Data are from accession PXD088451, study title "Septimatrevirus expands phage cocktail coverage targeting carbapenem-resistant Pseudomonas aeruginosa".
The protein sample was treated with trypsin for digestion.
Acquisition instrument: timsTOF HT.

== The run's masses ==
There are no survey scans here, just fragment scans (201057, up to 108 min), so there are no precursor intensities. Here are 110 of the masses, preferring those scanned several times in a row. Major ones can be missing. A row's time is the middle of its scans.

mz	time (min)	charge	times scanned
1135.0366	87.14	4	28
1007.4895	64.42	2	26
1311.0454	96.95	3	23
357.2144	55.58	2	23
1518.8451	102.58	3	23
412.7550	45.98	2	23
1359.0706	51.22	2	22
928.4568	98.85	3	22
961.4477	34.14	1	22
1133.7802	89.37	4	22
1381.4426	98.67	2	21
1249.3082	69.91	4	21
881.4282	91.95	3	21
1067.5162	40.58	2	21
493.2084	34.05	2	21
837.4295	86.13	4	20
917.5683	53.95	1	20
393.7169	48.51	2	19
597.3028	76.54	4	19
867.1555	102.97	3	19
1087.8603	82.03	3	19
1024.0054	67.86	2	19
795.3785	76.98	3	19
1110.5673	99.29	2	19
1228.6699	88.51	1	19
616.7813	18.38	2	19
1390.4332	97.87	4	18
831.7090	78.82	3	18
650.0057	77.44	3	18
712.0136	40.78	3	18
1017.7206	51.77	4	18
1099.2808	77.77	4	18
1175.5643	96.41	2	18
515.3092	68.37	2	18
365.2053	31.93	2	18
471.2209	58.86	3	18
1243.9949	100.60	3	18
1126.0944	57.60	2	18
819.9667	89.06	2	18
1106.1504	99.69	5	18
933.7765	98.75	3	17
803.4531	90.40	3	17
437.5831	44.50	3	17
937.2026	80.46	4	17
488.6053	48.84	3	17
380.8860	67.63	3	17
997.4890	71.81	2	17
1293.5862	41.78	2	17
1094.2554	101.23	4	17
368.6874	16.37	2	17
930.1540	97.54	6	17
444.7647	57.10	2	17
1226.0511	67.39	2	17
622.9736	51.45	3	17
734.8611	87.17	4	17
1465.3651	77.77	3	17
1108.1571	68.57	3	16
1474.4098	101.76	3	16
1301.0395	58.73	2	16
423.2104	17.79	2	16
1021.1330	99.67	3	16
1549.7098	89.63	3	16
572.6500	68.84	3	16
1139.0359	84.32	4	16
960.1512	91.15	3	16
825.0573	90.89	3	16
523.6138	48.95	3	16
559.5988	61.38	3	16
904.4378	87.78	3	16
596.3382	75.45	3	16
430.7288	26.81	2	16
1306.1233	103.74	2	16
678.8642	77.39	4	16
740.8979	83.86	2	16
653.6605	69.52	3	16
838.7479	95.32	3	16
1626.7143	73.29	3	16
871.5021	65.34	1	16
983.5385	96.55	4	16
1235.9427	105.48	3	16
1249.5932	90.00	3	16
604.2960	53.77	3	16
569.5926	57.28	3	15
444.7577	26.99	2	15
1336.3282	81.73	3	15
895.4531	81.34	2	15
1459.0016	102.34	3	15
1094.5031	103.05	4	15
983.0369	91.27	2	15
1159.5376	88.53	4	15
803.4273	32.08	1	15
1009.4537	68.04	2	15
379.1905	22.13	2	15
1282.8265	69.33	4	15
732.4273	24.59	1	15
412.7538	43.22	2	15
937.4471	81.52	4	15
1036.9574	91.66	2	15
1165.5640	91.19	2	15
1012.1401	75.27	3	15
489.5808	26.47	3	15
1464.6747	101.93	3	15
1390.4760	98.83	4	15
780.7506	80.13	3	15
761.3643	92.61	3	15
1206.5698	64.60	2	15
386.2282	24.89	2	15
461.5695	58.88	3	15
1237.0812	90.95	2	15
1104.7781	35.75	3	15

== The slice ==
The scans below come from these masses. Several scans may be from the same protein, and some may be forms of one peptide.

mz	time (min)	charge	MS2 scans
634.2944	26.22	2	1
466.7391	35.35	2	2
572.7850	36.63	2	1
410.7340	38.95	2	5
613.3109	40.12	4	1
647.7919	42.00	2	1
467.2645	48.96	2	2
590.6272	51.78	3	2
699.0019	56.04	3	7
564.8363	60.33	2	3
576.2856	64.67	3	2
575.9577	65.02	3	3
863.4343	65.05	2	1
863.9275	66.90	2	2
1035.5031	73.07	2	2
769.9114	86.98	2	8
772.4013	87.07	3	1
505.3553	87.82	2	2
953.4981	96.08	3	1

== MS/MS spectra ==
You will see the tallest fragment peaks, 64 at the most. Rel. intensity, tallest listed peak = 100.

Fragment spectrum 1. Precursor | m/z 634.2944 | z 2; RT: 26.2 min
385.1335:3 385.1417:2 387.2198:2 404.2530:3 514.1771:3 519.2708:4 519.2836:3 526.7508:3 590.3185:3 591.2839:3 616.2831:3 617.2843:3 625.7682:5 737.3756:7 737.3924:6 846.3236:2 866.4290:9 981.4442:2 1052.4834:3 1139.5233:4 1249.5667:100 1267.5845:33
Fragment annotation:
ion	m/z
p	1267.5845
y7	866.4290
y6	737.3756
y10	1139.5233
y4	519.2836
y9++	526.7508
b4-NH3	385.1335
y5	590.3185
b5-NH3	514.1771
y3	404.2530
y9	1052.4834
y8	981.4442
y3-NH3	387.2198
b8-H2O	846.3236
ID: QSADEFADKEK (prob. 99%)

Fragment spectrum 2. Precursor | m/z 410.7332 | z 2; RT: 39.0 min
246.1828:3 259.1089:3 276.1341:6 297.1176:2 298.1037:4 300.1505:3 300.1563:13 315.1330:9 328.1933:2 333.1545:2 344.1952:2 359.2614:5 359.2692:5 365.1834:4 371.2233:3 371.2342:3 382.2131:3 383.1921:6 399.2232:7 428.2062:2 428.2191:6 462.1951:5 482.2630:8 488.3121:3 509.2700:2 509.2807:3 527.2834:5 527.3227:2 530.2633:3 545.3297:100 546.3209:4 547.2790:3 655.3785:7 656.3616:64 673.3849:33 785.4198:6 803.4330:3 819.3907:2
Fragment annotation:
ion	m/z
y5	545.3297
y6-NH3	656.3616
y6	673.3849
internal-GEL	300.1563
internal-GELV	399.2232
y6-H2O	655.3785
b2	276.1341
y3	359.2614
b4	462.1951
y4	488.3121
y2	246.1828
b2-NH3	259.1089
y5-H2O	527.3227
y6-H2O++	328.1933
b3	333.1545
ID: FQGELVK (prob. 99%)

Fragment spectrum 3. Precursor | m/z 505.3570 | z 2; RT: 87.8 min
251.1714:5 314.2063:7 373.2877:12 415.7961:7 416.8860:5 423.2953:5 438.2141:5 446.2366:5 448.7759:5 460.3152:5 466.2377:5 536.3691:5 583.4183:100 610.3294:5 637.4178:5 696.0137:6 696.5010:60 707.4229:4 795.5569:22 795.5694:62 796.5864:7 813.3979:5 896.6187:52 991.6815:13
Fragment annotation:
ion	m/z
y5	583.4183
y7	795.5694
y6	696.5010
y8	896.6187
b3	314.2063
internal-VLPI	423.2953
ID: LTVLPILLK (prob. 99%)

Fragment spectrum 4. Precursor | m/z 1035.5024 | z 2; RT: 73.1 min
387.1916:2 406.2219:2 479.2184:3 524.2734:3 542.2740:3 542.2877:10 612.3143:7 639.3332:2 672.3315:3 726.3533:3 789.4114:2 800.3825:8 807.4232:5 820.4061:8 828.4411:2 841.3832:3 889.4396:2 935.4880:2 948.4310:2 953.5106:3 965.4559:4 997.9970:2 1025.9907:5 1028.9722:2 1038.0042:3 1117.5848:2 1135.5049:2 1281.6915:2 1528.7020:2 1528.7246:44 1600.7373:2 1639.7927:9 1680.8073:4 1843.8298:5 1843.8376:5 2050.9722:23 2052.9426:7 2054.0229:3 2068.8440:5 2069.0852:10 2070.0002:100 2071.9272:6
Fragment annotation:
ion	m/z
p	2070.0002
y13	1528.7246
b5	542.2877
y14++	800.3825
y5	612.3143
y16	1843.8298
b8	807.4232
b5-H2O	524.2734
y6	726.3533
y7	841.3832
b6	639.3332
b9	935.4880
y9	1135.5049
y3	387.1916
b8-H2O	789.4114
ID: LLEDAPPAQFFDNPQDPR (prob. 99%)

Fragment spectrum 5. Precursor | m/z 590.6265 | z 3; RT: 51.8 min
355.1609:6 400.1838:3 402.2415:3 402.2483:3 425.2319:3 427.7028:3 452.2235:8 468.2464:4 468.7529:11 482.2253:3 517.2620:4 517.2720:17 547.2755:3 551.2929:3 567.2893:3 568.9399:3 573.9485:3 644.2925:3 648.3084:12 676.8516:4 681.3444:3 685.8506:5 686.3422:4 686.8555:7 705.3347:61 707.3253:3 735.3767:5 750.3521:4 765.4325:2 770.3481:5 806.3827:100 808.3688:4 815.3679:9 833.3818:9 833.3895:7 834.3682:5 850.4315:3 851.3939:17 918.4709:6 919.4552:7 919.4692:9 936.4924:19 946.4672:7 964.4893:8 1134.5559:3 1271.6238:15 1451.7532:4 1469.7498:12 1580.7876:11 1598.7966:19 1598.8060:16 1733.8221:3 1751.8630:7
Fragment annotation:
ion	m/z
y7	806.3827
y6	705.3347
y14	1598.7966
a9	936.4924
b8	851.3939
y4	517.2720
y11	1271.6238
y5	648.3084
y13	1469.7498
y14-H2O	1580.7876
y8	919.4692
internal-VHNT	452.2235
b9	964.4893
b8-H2O	833.3895
b9-H2O	946.4672
b8-NH3	834.3682
y13++	735.3767
y12++	685.8506
b7	750.3521
y13-H2O	1451.7532
y12-H2O++	676.8516
b5-NH3	482.2253
b4	400.1838
y3	402.2483
y10	1134.5559
ID: GNEVVHNTITGMDNIR (prob. 99%)

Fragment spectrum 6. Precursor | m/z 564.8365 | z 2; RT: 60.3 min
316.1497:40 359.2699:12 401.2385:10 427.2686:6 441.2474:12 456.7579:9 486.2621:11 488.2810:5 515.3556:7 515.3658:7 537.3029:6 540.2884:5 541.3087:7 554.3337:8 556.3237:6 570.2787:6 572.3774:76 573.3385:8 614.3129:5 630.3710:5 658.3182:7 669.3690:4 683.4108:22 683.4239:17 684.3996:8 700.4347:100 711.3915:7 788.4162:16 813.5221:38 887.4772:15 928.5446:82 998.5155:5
Fragment annotation:
ion	m/z
y7	700.4347
y9	928.5446
y6	572.3774
b3	316.1497
y8	813.5221
y7-NH3	683.4108
y3	359.2699
y5	515.3556
p-NH3++	556.3237
b6	614.3129
ID: SLDIQGGVVIK (prob. 99%)

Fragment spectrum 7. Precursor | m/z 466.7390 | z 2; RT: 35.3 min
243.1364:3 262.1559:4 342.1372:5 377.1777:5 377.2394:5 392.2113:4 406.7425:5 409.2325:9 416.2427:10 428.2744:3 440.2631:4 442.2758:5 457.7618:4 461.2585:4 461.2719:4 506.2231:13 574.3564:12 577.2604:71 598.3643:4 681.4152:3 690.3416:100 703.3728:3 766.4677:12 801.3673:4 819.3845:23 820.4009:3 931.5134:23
Fragment annotation:
ion	m/z
y6	690.3416
y5	577.2604
y7	819.3845
y4	506.2231
y3	377.1777
y2	262.1559
y7-H2O	801.3673
b2	243.1364
ID: LEIAEDSR (prob. 99%)

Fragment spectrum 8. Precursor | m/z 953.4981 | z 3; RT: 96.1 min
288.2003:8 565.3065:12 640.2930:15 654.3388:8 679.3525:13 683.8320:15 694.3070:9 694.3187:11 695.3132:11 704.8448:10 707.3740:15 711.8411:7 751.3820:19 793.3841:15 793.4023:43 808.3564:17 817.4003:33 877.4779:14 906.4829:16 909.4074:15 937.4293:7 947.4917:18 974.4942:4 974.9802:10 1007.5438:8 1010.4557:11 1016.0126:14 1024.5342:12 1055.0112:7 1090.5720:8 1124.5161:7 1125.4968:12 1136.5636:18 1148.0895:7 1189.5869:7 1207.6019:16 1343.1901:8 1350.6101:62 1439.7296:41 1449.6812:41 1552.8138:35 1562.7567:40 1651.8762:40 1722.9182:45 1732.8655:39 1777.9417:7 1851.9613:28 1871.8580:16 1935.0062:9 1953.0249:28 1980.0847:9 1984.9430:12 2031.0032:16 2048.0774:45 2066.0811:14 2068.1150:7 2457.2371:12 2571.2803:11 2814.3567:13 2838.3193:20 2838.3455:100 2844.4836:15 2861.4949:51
Fragment annotation:
ion	m/z
b17	1722.9182
b20-H2O	2048.0774
y6	793.4023
b14	1439.7296
b16	1651.8762
b15	1552.8138
b18	1851.9613
b19	1953.0249
p-H2O+++	947.4917
y9	1136.5636
y7	906.4829
y10	1207.6019
b20	2066.0811
y5	679.3525
y4	565.3065
b23	2457.2371
b20-H2O++	1024.5342
b24	2571.2803
b19-H2O	1935.0062
y8	1007.5438
b21++	1090.5720
y2	288.2003
y10-H2O	1189.5869
ID: QREEAAGNLIQSAALVAETINNYNIR (prob. 90%)
Further peaks fit a co-eluting peptide: FTFAQGVDANNNAVIAVNTTNPDGSYR/3 at m/z 952.80, with y6 694.3187, b7 751.3820, y7 808.3564, y8 909.4074, y9 1010.4557, b13 1350.6101, b14 1449.6812, b15 1562.7567, b17 1732.8655

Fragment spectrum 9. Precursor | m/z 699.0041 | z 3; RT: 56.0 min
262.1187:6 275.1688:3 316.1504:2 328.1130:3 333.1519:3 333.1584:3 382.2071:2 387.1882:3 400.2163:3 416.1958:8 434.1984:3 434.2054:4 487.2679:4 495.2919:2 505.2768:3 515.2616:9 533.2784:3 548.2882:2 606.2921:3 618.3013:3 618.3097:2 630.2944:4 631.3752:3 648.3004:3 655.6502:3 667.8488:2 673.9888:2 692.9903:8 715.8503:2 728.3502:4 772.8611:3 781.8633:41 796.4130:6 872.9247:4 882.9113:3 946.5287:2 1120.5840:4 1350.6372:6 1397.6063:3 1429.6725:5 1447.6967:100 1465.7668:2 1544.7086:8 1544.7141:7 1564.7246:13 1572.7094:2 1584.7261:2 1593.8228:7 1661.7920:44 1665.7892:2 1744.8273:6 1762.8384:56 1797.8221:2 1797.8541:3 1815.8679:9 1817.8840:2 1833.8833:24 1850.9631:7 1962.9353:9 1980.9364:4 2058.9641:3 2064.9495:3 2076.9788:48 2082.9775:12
Fragment annotation:
ion	m/z
y14	1447.6967
y17	1762.8384
y16	1661.7920
y15++	781.8633
y18	1833.8833
b6-H2O	515.2616
y18-H2O	1815.8679
y19-H2O	1962.9353
y15-H2O	1544.7086
p-H2O+++	692.9903
b5-H2O	416.1958
y17-H2O	1744.8273
b3	262.1187
y13	1350.6372
y14-H2O	1429.6725
y19	1980.9364
y11	1120.5840
b7-H2O	630.2944
y17-H2O++	872.9247
b5	434.2054
a6	505.2768
y6	631.3752
internal-DPD	328.1130
b7	648.3004
b4	333.1584
internal-ATVD	387.1882
y3	275.1688
y15-H2O++	772.8611
b6	533.2784
y9	946.5287
internal-TVD	316.1504
y12++	618.3097
ID: GGFATVDPDDSSSDIKLDGAK (prob. 99%)

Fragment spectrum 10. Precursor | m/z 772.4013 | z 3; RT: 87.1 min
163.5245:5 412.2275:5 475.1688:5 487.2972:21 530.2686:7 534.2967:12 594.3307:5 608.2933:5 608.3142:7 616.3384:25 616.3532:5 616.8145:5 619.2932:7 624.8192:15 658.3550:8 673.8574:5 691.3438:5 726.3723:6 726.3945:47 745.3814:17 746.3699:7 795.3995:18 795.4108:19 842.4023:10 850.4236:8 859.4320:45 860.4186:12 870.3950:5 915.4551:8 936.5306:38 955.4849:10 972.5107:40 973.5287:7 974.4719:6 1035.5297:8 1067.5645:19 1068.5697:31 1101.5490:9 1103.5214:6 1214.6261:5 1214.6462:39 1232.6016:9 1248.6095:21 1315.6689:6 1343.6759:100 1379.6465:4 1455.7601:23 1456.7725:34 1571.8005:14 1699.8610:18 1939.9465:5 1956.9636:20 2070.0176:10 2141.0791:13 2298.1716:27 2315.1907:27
Fragment annotation:
ion	m/z
b11	1343.6759
b6	726.3945
y7	859.4320
y8	972.5107
b10	1214.6462
b8	936.5306
b12	1456.7725
p	2315.1907
y5	616.3384
y4	487.2972
y10	1248.6095
b16	1956.9636
b9	1067.5645
y13++	795.3995
b14	1699.8610
y6	745.3814
y10++	624.8192
y13-H2O	1571.8005
b18	2141.0791
b9++	534.2967
y8-NH3	955.4849
b17	2070.0176
y7-NH3	842.4023
y9	1101.5490
b14++	850.4236
b17++	1035.5297
b4	530.2686
b16-NH3	1939.9465
b7++	412.2275
y11	1379.6465
ID: RPFEPVPIMFELNEEQIAR (prob. 99%)

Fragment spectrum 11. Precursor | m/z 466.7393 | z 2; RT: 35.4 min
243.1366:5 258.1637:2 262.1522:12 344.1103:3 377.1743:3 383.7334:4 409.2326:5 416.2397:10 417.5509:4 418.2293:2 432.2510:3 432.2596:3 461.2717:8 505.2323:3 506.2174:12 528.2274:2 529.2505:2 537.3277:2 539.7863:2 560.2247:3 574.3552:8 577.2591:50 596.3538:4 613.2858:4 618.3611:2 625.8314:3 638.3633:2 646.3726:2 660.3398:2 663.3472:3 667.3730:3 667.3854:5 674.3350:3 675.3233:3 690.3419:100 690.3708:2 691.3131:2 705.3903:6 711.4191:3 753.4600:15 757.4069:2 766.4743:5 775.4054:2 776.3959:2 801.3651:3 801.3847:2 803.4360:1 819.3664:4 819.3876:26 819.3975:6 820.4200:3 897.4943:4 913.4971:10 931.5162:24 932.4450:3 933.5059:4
Same precursor as scan 7 and at about the same time. Shared peaks include that scan's b2, y2, y3, y4, y5, y6 and y7.
Fragment annotation:
ion	m/z
y6	690.3419
y5	577.2591
y7	819.3876
y4	506.2174
y2	262.1522
b2	243.1366
y3	377.1743
y7-H2O	801.3651
y5-NH3	560.2247
ID: LEIAEDSR (prob. 99%)

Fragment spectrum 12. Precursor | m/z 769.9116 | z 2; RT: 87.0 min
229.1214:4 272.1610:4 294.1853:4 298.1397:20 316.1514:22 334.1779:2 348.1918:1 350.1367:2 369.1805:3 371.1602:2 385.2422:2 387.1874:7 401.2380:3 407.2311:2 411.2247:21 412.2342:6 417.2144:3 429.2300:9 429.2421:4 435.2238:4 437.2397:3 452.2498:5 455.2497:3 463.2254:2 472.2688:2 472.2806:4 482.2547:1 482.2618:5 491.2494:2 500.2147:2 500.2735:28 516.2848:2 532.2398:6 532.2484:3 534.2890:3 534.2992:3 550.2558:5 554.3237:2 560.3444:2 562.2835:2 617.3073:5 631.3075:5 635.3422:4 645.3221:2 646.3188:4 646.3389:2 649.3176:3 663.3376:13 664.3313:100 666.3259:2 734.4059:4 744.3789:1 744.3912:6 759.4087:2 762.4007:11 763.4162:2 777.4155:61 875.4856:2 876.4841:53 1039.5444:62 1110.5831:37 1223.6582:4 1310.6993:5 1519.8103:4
Fragment annotation:
ion	m/z
y6	664.3313
y9	1039.5444
y7	777.4155
y8	876.4841
y10	1110.5831
b5	500.2735
b3	316.1514
b4-H2O	411.2247
b3-H2O	298.1397
b6	663.3376
b7	762.4007
b4	429.2300
b7-H2O	744.3912
y5-NH3	550.2558
b5-H2O	482.2618
y4	452.2498
y12	1310.6993
y6-H2O	646.3188
y4-NH3	435.2238
a5	472.2806
y11	1223.6582
b2	229.1214
internal-SLA	272.1610
a6	635.3422
a7	734.4059
y2	294.1853
a4	401.2380
y7-H2O	759.4087
internal-AYV	334.1779
b6-H2O	645.3221
b8	875.4856
internal-ISLA	385.2422
internal-LAY	348.1918
ID: DISLAYVIPDGTFK (prob. 99%)

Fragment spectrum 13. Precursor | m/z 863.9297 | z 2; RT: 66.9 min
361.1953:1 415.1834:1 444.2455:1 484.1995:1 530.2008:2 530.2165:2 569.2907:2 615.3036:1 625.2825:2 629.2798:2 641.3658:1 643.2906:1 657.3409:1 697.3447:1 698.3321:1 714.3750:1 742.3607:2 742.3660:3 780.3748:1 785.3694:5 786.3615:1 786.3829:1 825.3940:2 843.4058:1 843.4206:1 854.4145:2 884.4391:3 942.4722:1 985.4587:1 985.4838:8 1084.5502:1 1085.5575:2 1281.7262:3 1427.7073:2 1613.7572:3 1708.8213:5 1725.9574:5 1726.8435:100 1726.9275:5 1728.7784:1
Fragment annotation:
ion	m/z
p	1726.8435
y8	985.4838
y6	785.3694
y7	884.4391
y14	1613.7572
b5	530.2165
b8-H2O	825.3940
y4	569.2907
y12	1427.7073
y9 13C	1085.5575
b7	742.3607
b6-H2O	625.2825
y5	698.3321
b9	942.4722
b8	843.4058
y9	1084.5502
b6	643.2906
y2	361.1953
b4	415.1834
ID: IGEN[Deamidated]DLVTVSEHAWR (prob. 98%)

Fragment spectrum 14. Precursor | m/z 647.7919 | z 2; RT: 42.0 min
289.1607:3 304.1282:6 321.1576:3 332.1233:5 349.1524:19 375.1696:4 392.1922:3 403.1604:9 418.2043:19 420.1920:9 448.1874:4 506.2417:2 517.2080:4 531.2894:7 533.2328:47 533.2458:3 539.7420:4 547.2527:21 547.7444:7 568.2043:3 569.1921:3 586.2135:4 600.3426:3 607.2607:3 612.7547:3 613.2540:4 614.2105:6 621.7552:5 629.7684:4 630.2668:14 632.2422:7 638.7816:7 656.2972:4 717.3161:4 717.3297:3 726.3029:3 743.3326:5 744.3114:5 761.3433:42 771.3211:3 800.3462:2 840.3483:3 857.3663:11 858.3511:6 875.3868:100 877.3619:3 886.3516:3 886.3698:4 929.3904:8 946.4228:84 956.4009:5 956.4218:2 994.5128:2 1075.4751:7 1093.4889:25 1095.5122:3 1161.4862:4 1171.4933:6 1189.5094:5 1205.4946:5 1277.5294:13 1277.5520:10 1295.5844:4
Fragment annotation:
ion	m/z
y7	875.3868
y8	946.4228
y4	533.2328
y6	761.3433
y9	1093.4889
y9++	547.2527
y3	418.2043
b3	349.1524
y7-H2O	857.3663
b4-NH3	403.1604
b4	420.1920
y8-NH3	929.3904
p-H2O++	638.7816
y9-H2O	1075.4751
b6-NH3	632.2422
y7-NH3	858.3511
y10-H2O	1189.5094
b3-NH3	332.1233
y6-H2O	743.3326
y6-NH3	744.3114
b5-NH3	517.2080
a4	392.1922
b8	877.3619
y2	289.1607
a3	321.1576
ID: SNFANDLDENR (prob. 99%)

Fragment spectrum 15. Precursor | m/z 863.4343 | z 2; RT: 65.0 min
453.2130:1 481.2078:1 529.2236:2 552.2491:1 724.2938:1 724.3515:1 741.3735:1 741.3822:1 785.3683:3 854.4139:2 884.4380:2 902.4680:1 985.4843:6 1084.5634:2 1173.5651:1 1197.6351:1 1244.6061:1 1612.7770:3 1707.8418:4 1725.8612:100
Compared with scan 13, this peptide measures about 0.99 Da lighter. The peaks in common include scan 13's y6, y7, y8 and y9. Moved by the same mass: that scan's b5 to 529.2236, b7 to 741.3735, y14 to 1612.7770.
Fragment annotation:
ion	m/z
p	1725.8612
y8	985.4843
y14	1612.7770
y6	785.3683
y7	884.4380
b5	529.2236
y9	1084.5634
p-H2O++	854.4139
b7	741.3735
y10	1197.6351
b7-NH3	724.3515
ID: IGENDLVTVSEHAWR (prob. 90%)

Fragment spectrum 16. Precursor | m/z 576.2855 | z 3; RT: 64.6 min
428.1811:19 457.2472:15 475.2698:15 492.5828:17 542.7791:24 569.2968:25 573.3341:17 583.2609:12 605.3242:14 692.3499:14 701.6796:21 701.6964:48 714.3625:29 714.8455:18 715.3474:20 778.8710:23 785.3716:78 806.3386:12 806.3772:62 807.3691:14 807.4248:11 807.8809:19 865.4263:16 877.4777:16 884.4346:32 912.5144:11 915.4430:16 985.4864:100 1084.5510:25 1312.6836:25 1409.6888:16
Same neutral mass as scan 13, in a different charge state, but 2 min earlier. The peaks in common include scan 13's y4, y6, y7, y8 and y9.
Fragment annotation:
ion	m/z
y8	985.4864
y6	785.3716
y7	884.4346
y12++	714.3625
y4	569.2968
y11	1312.6836
y9	1084.5510
y9++	542.7791
y13++	778.8710
y12-H2O	1409.6888
y14++	807.3691
ID: IGEN[Deamidated]DLVTVSEHAWR (prob. 95%)

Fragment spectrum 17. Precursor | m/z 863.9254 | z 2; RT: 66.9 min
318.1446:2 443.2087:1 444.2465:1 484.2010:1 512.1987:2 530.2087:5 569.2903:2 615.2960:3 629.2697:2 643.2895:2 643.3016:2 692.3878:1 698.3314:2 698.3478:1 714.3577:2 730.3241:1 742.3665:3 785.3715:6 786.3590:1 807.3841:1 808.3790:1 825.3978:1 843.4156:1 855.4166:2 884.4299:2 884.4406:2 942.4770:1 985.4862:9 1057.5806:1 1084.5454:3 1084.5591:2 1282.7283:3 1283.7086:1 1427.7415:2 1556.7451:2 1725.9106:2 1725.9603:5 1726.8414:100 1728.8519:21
Same neutral mass as scan 16, at another charge, but 2 min later. Shared peaks include that scan's y4, y6, y7, y8, y9, y12++ and y14++.
Fragment annotation:
ion	m/z
p	1726.8414
y8	985.4862
y6	785.3715
b5	530.2087
a6	615.2960
b7	742.3665
y5	698.3314
y4	569.2903
b5-H2O	512.1987
y9	1084.5591
b6	643.2895
y13	1556.7451
p-NH3++	855.4166
y7	884.4406
y12++	714.3577
b8	843.4156
b8-H2O	825.3978
b9	942.4770
y14++	807.3841
ID: IGEN[Deamidated]DLVTVSEHAWR (prob. 95%)

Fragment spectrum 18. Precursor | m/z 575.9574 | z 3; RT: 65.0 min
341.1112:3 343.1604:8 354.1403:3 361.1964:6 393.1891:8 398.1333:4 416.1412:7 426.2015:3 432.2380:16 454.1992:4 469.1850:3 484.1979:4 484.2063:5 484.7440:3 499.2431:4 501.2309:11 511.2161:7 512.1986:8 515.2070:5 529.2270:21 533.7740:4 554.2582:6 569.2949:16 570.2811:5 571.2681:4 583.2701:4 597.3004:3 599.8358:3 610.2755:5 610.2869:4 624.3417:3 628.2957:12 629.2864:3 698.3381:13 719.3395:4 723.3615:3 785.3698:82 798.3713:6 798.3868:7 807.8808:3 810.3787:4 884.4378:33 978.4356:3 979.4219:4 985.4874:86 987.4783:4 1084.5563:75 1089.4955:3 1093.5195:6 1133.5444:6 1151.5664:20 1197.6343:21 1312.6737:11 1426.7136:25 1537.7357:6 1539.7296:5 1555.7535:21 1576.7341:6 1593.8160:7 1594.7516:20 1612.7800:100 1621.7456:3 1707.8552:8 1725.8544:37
The same neutral mass as scan 15, in a different charge state and at about the same time. The peaks in common include that scan's b5, y6, y7, y8, y9, y10 and y14.
Fragment annotation:
ion	m/z
y14	1612.7800
y8	985.4874
y6	785.3698
y9	1084.5563
p	1725.8544
y7	884.4378
y12	1426.7136
y10	1197.6343
y13	1555.7535
b5	529.2270
y14-H2O	1594.7516
y4	569.2949
y3	432.2380
y5	698.3381
a5	501.2309
y11	1312.6737
y6++	393.1891
internal-NDL	343.1604
b5-NH3	512.1986
internal-GEND	416.1412
b5-H2O	511.2161
y2	361.1964
y13-H2O	1537.7357
y14-NH3++	798.3713
p-NH3+++	570.2811
y9-H2O++	533.7740
b7-H2O	723.3615
internal-SEH	354.1403
ID: IGENDLVTVSEHAWR (prob. 99%)

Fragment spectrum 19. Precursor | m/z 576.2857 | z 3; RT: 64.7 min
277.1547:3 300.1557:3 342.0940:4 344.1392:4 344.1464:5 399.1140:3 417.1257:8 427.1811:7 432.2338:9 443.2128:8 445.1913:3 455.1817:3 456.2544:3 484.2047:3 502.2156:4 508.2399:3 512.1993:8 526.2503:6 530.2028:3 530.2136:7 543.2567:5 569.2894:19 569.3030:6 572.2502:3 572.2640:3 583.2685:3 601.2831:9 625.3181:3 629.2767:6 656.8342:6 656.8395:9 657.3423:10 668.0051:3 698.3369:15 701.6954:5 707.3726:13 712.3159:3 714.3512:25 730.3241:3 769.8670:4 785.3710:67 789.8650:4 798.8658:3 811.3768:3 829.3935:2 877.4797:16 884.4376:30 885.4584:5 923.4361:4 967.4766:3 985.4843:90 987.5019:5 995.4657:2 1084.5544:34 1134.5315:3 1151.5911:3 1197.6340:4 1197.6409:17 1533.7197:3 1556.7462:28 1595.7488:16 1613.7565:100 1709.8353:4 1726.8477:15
The same precursor as scan 16 and at about the same time. The peaks in common include scan 16's y4, y6, y7, y8, y9 and y12++.
Fragment annotation:
ion	m/z
y14	1613.7565
y8	985.4843
y6	785.3710
y9	1084.5544
y7	884.4376
y13	1556.7462
y12++	714.3512
y4	569.2894
y10	1197.6409
y14-H2O	1595.7488
p	1726.8477
y5	698.3369
y3	432.2338
b5-H2O	512.1993
internal-GEN[Deamidated]D	417.1257
internal-N[Deamidated]DLV	443.2128
b5	530.2136
y11++	656.8342
internal-N[Deamidated]DL	344.1464
a5	502.2156
y13-H2O++	769.8670
b3	300.1557
y8-H2O	967.4766
y14-NH3++	798.8658
ID: IGEN[Deamidated]DLVTVSEHAWR (prob. 99%)

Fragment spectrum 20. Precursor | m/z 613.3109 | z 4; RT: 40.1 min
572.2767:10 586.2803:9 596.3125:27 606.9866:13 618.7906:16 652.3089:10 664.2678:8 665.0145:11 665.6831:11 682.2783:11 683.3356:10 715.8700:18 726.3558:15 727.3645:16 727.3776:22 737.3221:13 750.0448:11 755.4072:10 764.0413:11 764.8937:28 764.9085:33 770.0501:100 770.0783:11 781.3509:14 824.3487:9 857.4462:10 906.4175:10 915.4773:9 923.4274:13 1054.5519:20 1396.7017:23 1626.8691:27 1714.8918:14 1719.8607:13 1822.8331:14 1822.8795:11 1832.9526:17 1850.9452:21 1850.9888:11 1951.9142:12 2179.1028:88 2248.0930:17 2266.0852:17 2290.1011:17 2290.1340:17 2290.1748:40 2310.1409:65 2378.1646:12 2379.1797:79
Fragment annotation:
ion	m/z
y22+++	770.0501
y21	2179.1028
y23	2379.1797
y10++	596.3125
y15	1626.8691
y17	1850.9452
y9	1054.5519
y13++	715.8700
y17-H2O	1832.9526
y22-H2O	2290.1340
b10	923.4274
b8	737.3221
y19+++	665.0145
y14-H2O++	755.4072
y16++	857.4462
b9	824.3487
ID: AAEGEAAHSVPPAAHPARDEEPKL (prob. 90%)

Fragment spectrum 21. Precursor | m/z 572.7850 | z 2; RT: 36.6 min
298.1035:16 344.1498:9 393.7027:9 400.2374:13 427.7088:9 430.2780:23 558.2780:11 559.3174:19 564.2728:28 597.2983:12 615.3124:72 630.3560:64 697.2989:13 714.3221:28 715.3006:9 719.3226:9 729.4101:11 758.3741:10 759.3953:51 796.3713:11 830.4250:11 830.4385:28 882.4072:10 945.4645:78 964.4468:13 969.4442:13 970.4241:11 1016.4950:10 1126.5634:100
Fragment annotation:
ion	m/z
y9	945.4645
y6	630.3560
y7	759.3953
p-NH3++	564.2728
y8	830.4385
y4	430.2780
y5	559.3174
b3-NH3	298.1035
y10	1016.4950
b7	715.3006
ID: QADAEAEALAR (prob. 99%)

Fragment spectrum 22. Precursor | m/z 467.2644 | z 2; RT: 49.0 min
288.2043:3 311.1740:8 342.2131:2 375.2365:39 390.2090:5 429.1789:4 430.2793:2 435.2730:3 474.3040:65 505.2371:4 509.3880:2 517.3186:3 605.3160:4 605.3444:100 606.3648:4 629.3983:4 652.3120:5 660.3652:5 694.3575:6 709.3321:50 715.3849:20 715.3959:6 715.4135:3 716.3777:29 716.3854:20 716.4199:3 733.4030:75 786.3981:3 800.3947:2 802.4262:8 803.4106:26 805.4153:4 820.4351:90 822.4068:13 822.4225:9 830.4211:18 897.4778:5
Fragment annotation:
ion	m/z
y5	605.3444
y7	820.4351
y6	733.4030
y4	474.3040
y3	375.2365
y6-NH3	716.3777
y7-NH3	803.4106
b3-H2O	311.1740
y7-H2O	802.4262
y6-H2O	715.3959
y2	288.2043
ID: LSQMVSLR (prob. 99%)

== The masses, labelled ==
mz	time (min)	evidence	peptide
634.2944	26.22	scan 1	QSADEFADKEK
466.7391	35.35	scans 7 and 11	LEIAEDSR
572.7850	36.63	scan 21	QADAEAEALAR
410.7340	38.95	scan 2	FQGELVK
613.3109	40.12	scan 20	AAEGEAAHSVPPAAHPARDEEPKL
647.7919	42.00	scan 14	SNFANDLDENR
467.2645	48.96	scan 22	LSQMVSLR
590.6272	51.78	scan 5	GNEVVHNTITGMDNIR
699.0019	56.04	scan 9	GGFATVDPDDSSSDIKLDGAK
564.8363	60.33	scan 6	SLDIQGGVVIK
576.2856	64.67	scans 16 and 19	IGEN[Deamidated]DLVTVSEHAWR
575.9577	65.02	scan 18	IGENDLVTVSEHAWR
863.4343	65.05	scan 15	IGENDLVTVSEHAWR
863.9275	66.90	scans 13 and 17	IGEN[Deamidated]DLVTVSEHAWR
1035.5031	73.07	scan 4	LLEDAPPAQFFDNPQDPR
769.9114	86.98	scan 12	DISLAYVIPDGTFK
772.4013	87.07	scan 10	RPFEPVPIMFELNEEQIAR
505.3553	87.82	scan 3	LTVLPILLK
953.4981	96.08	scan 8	QREEAAGNLIQSAALVAETINNYNIR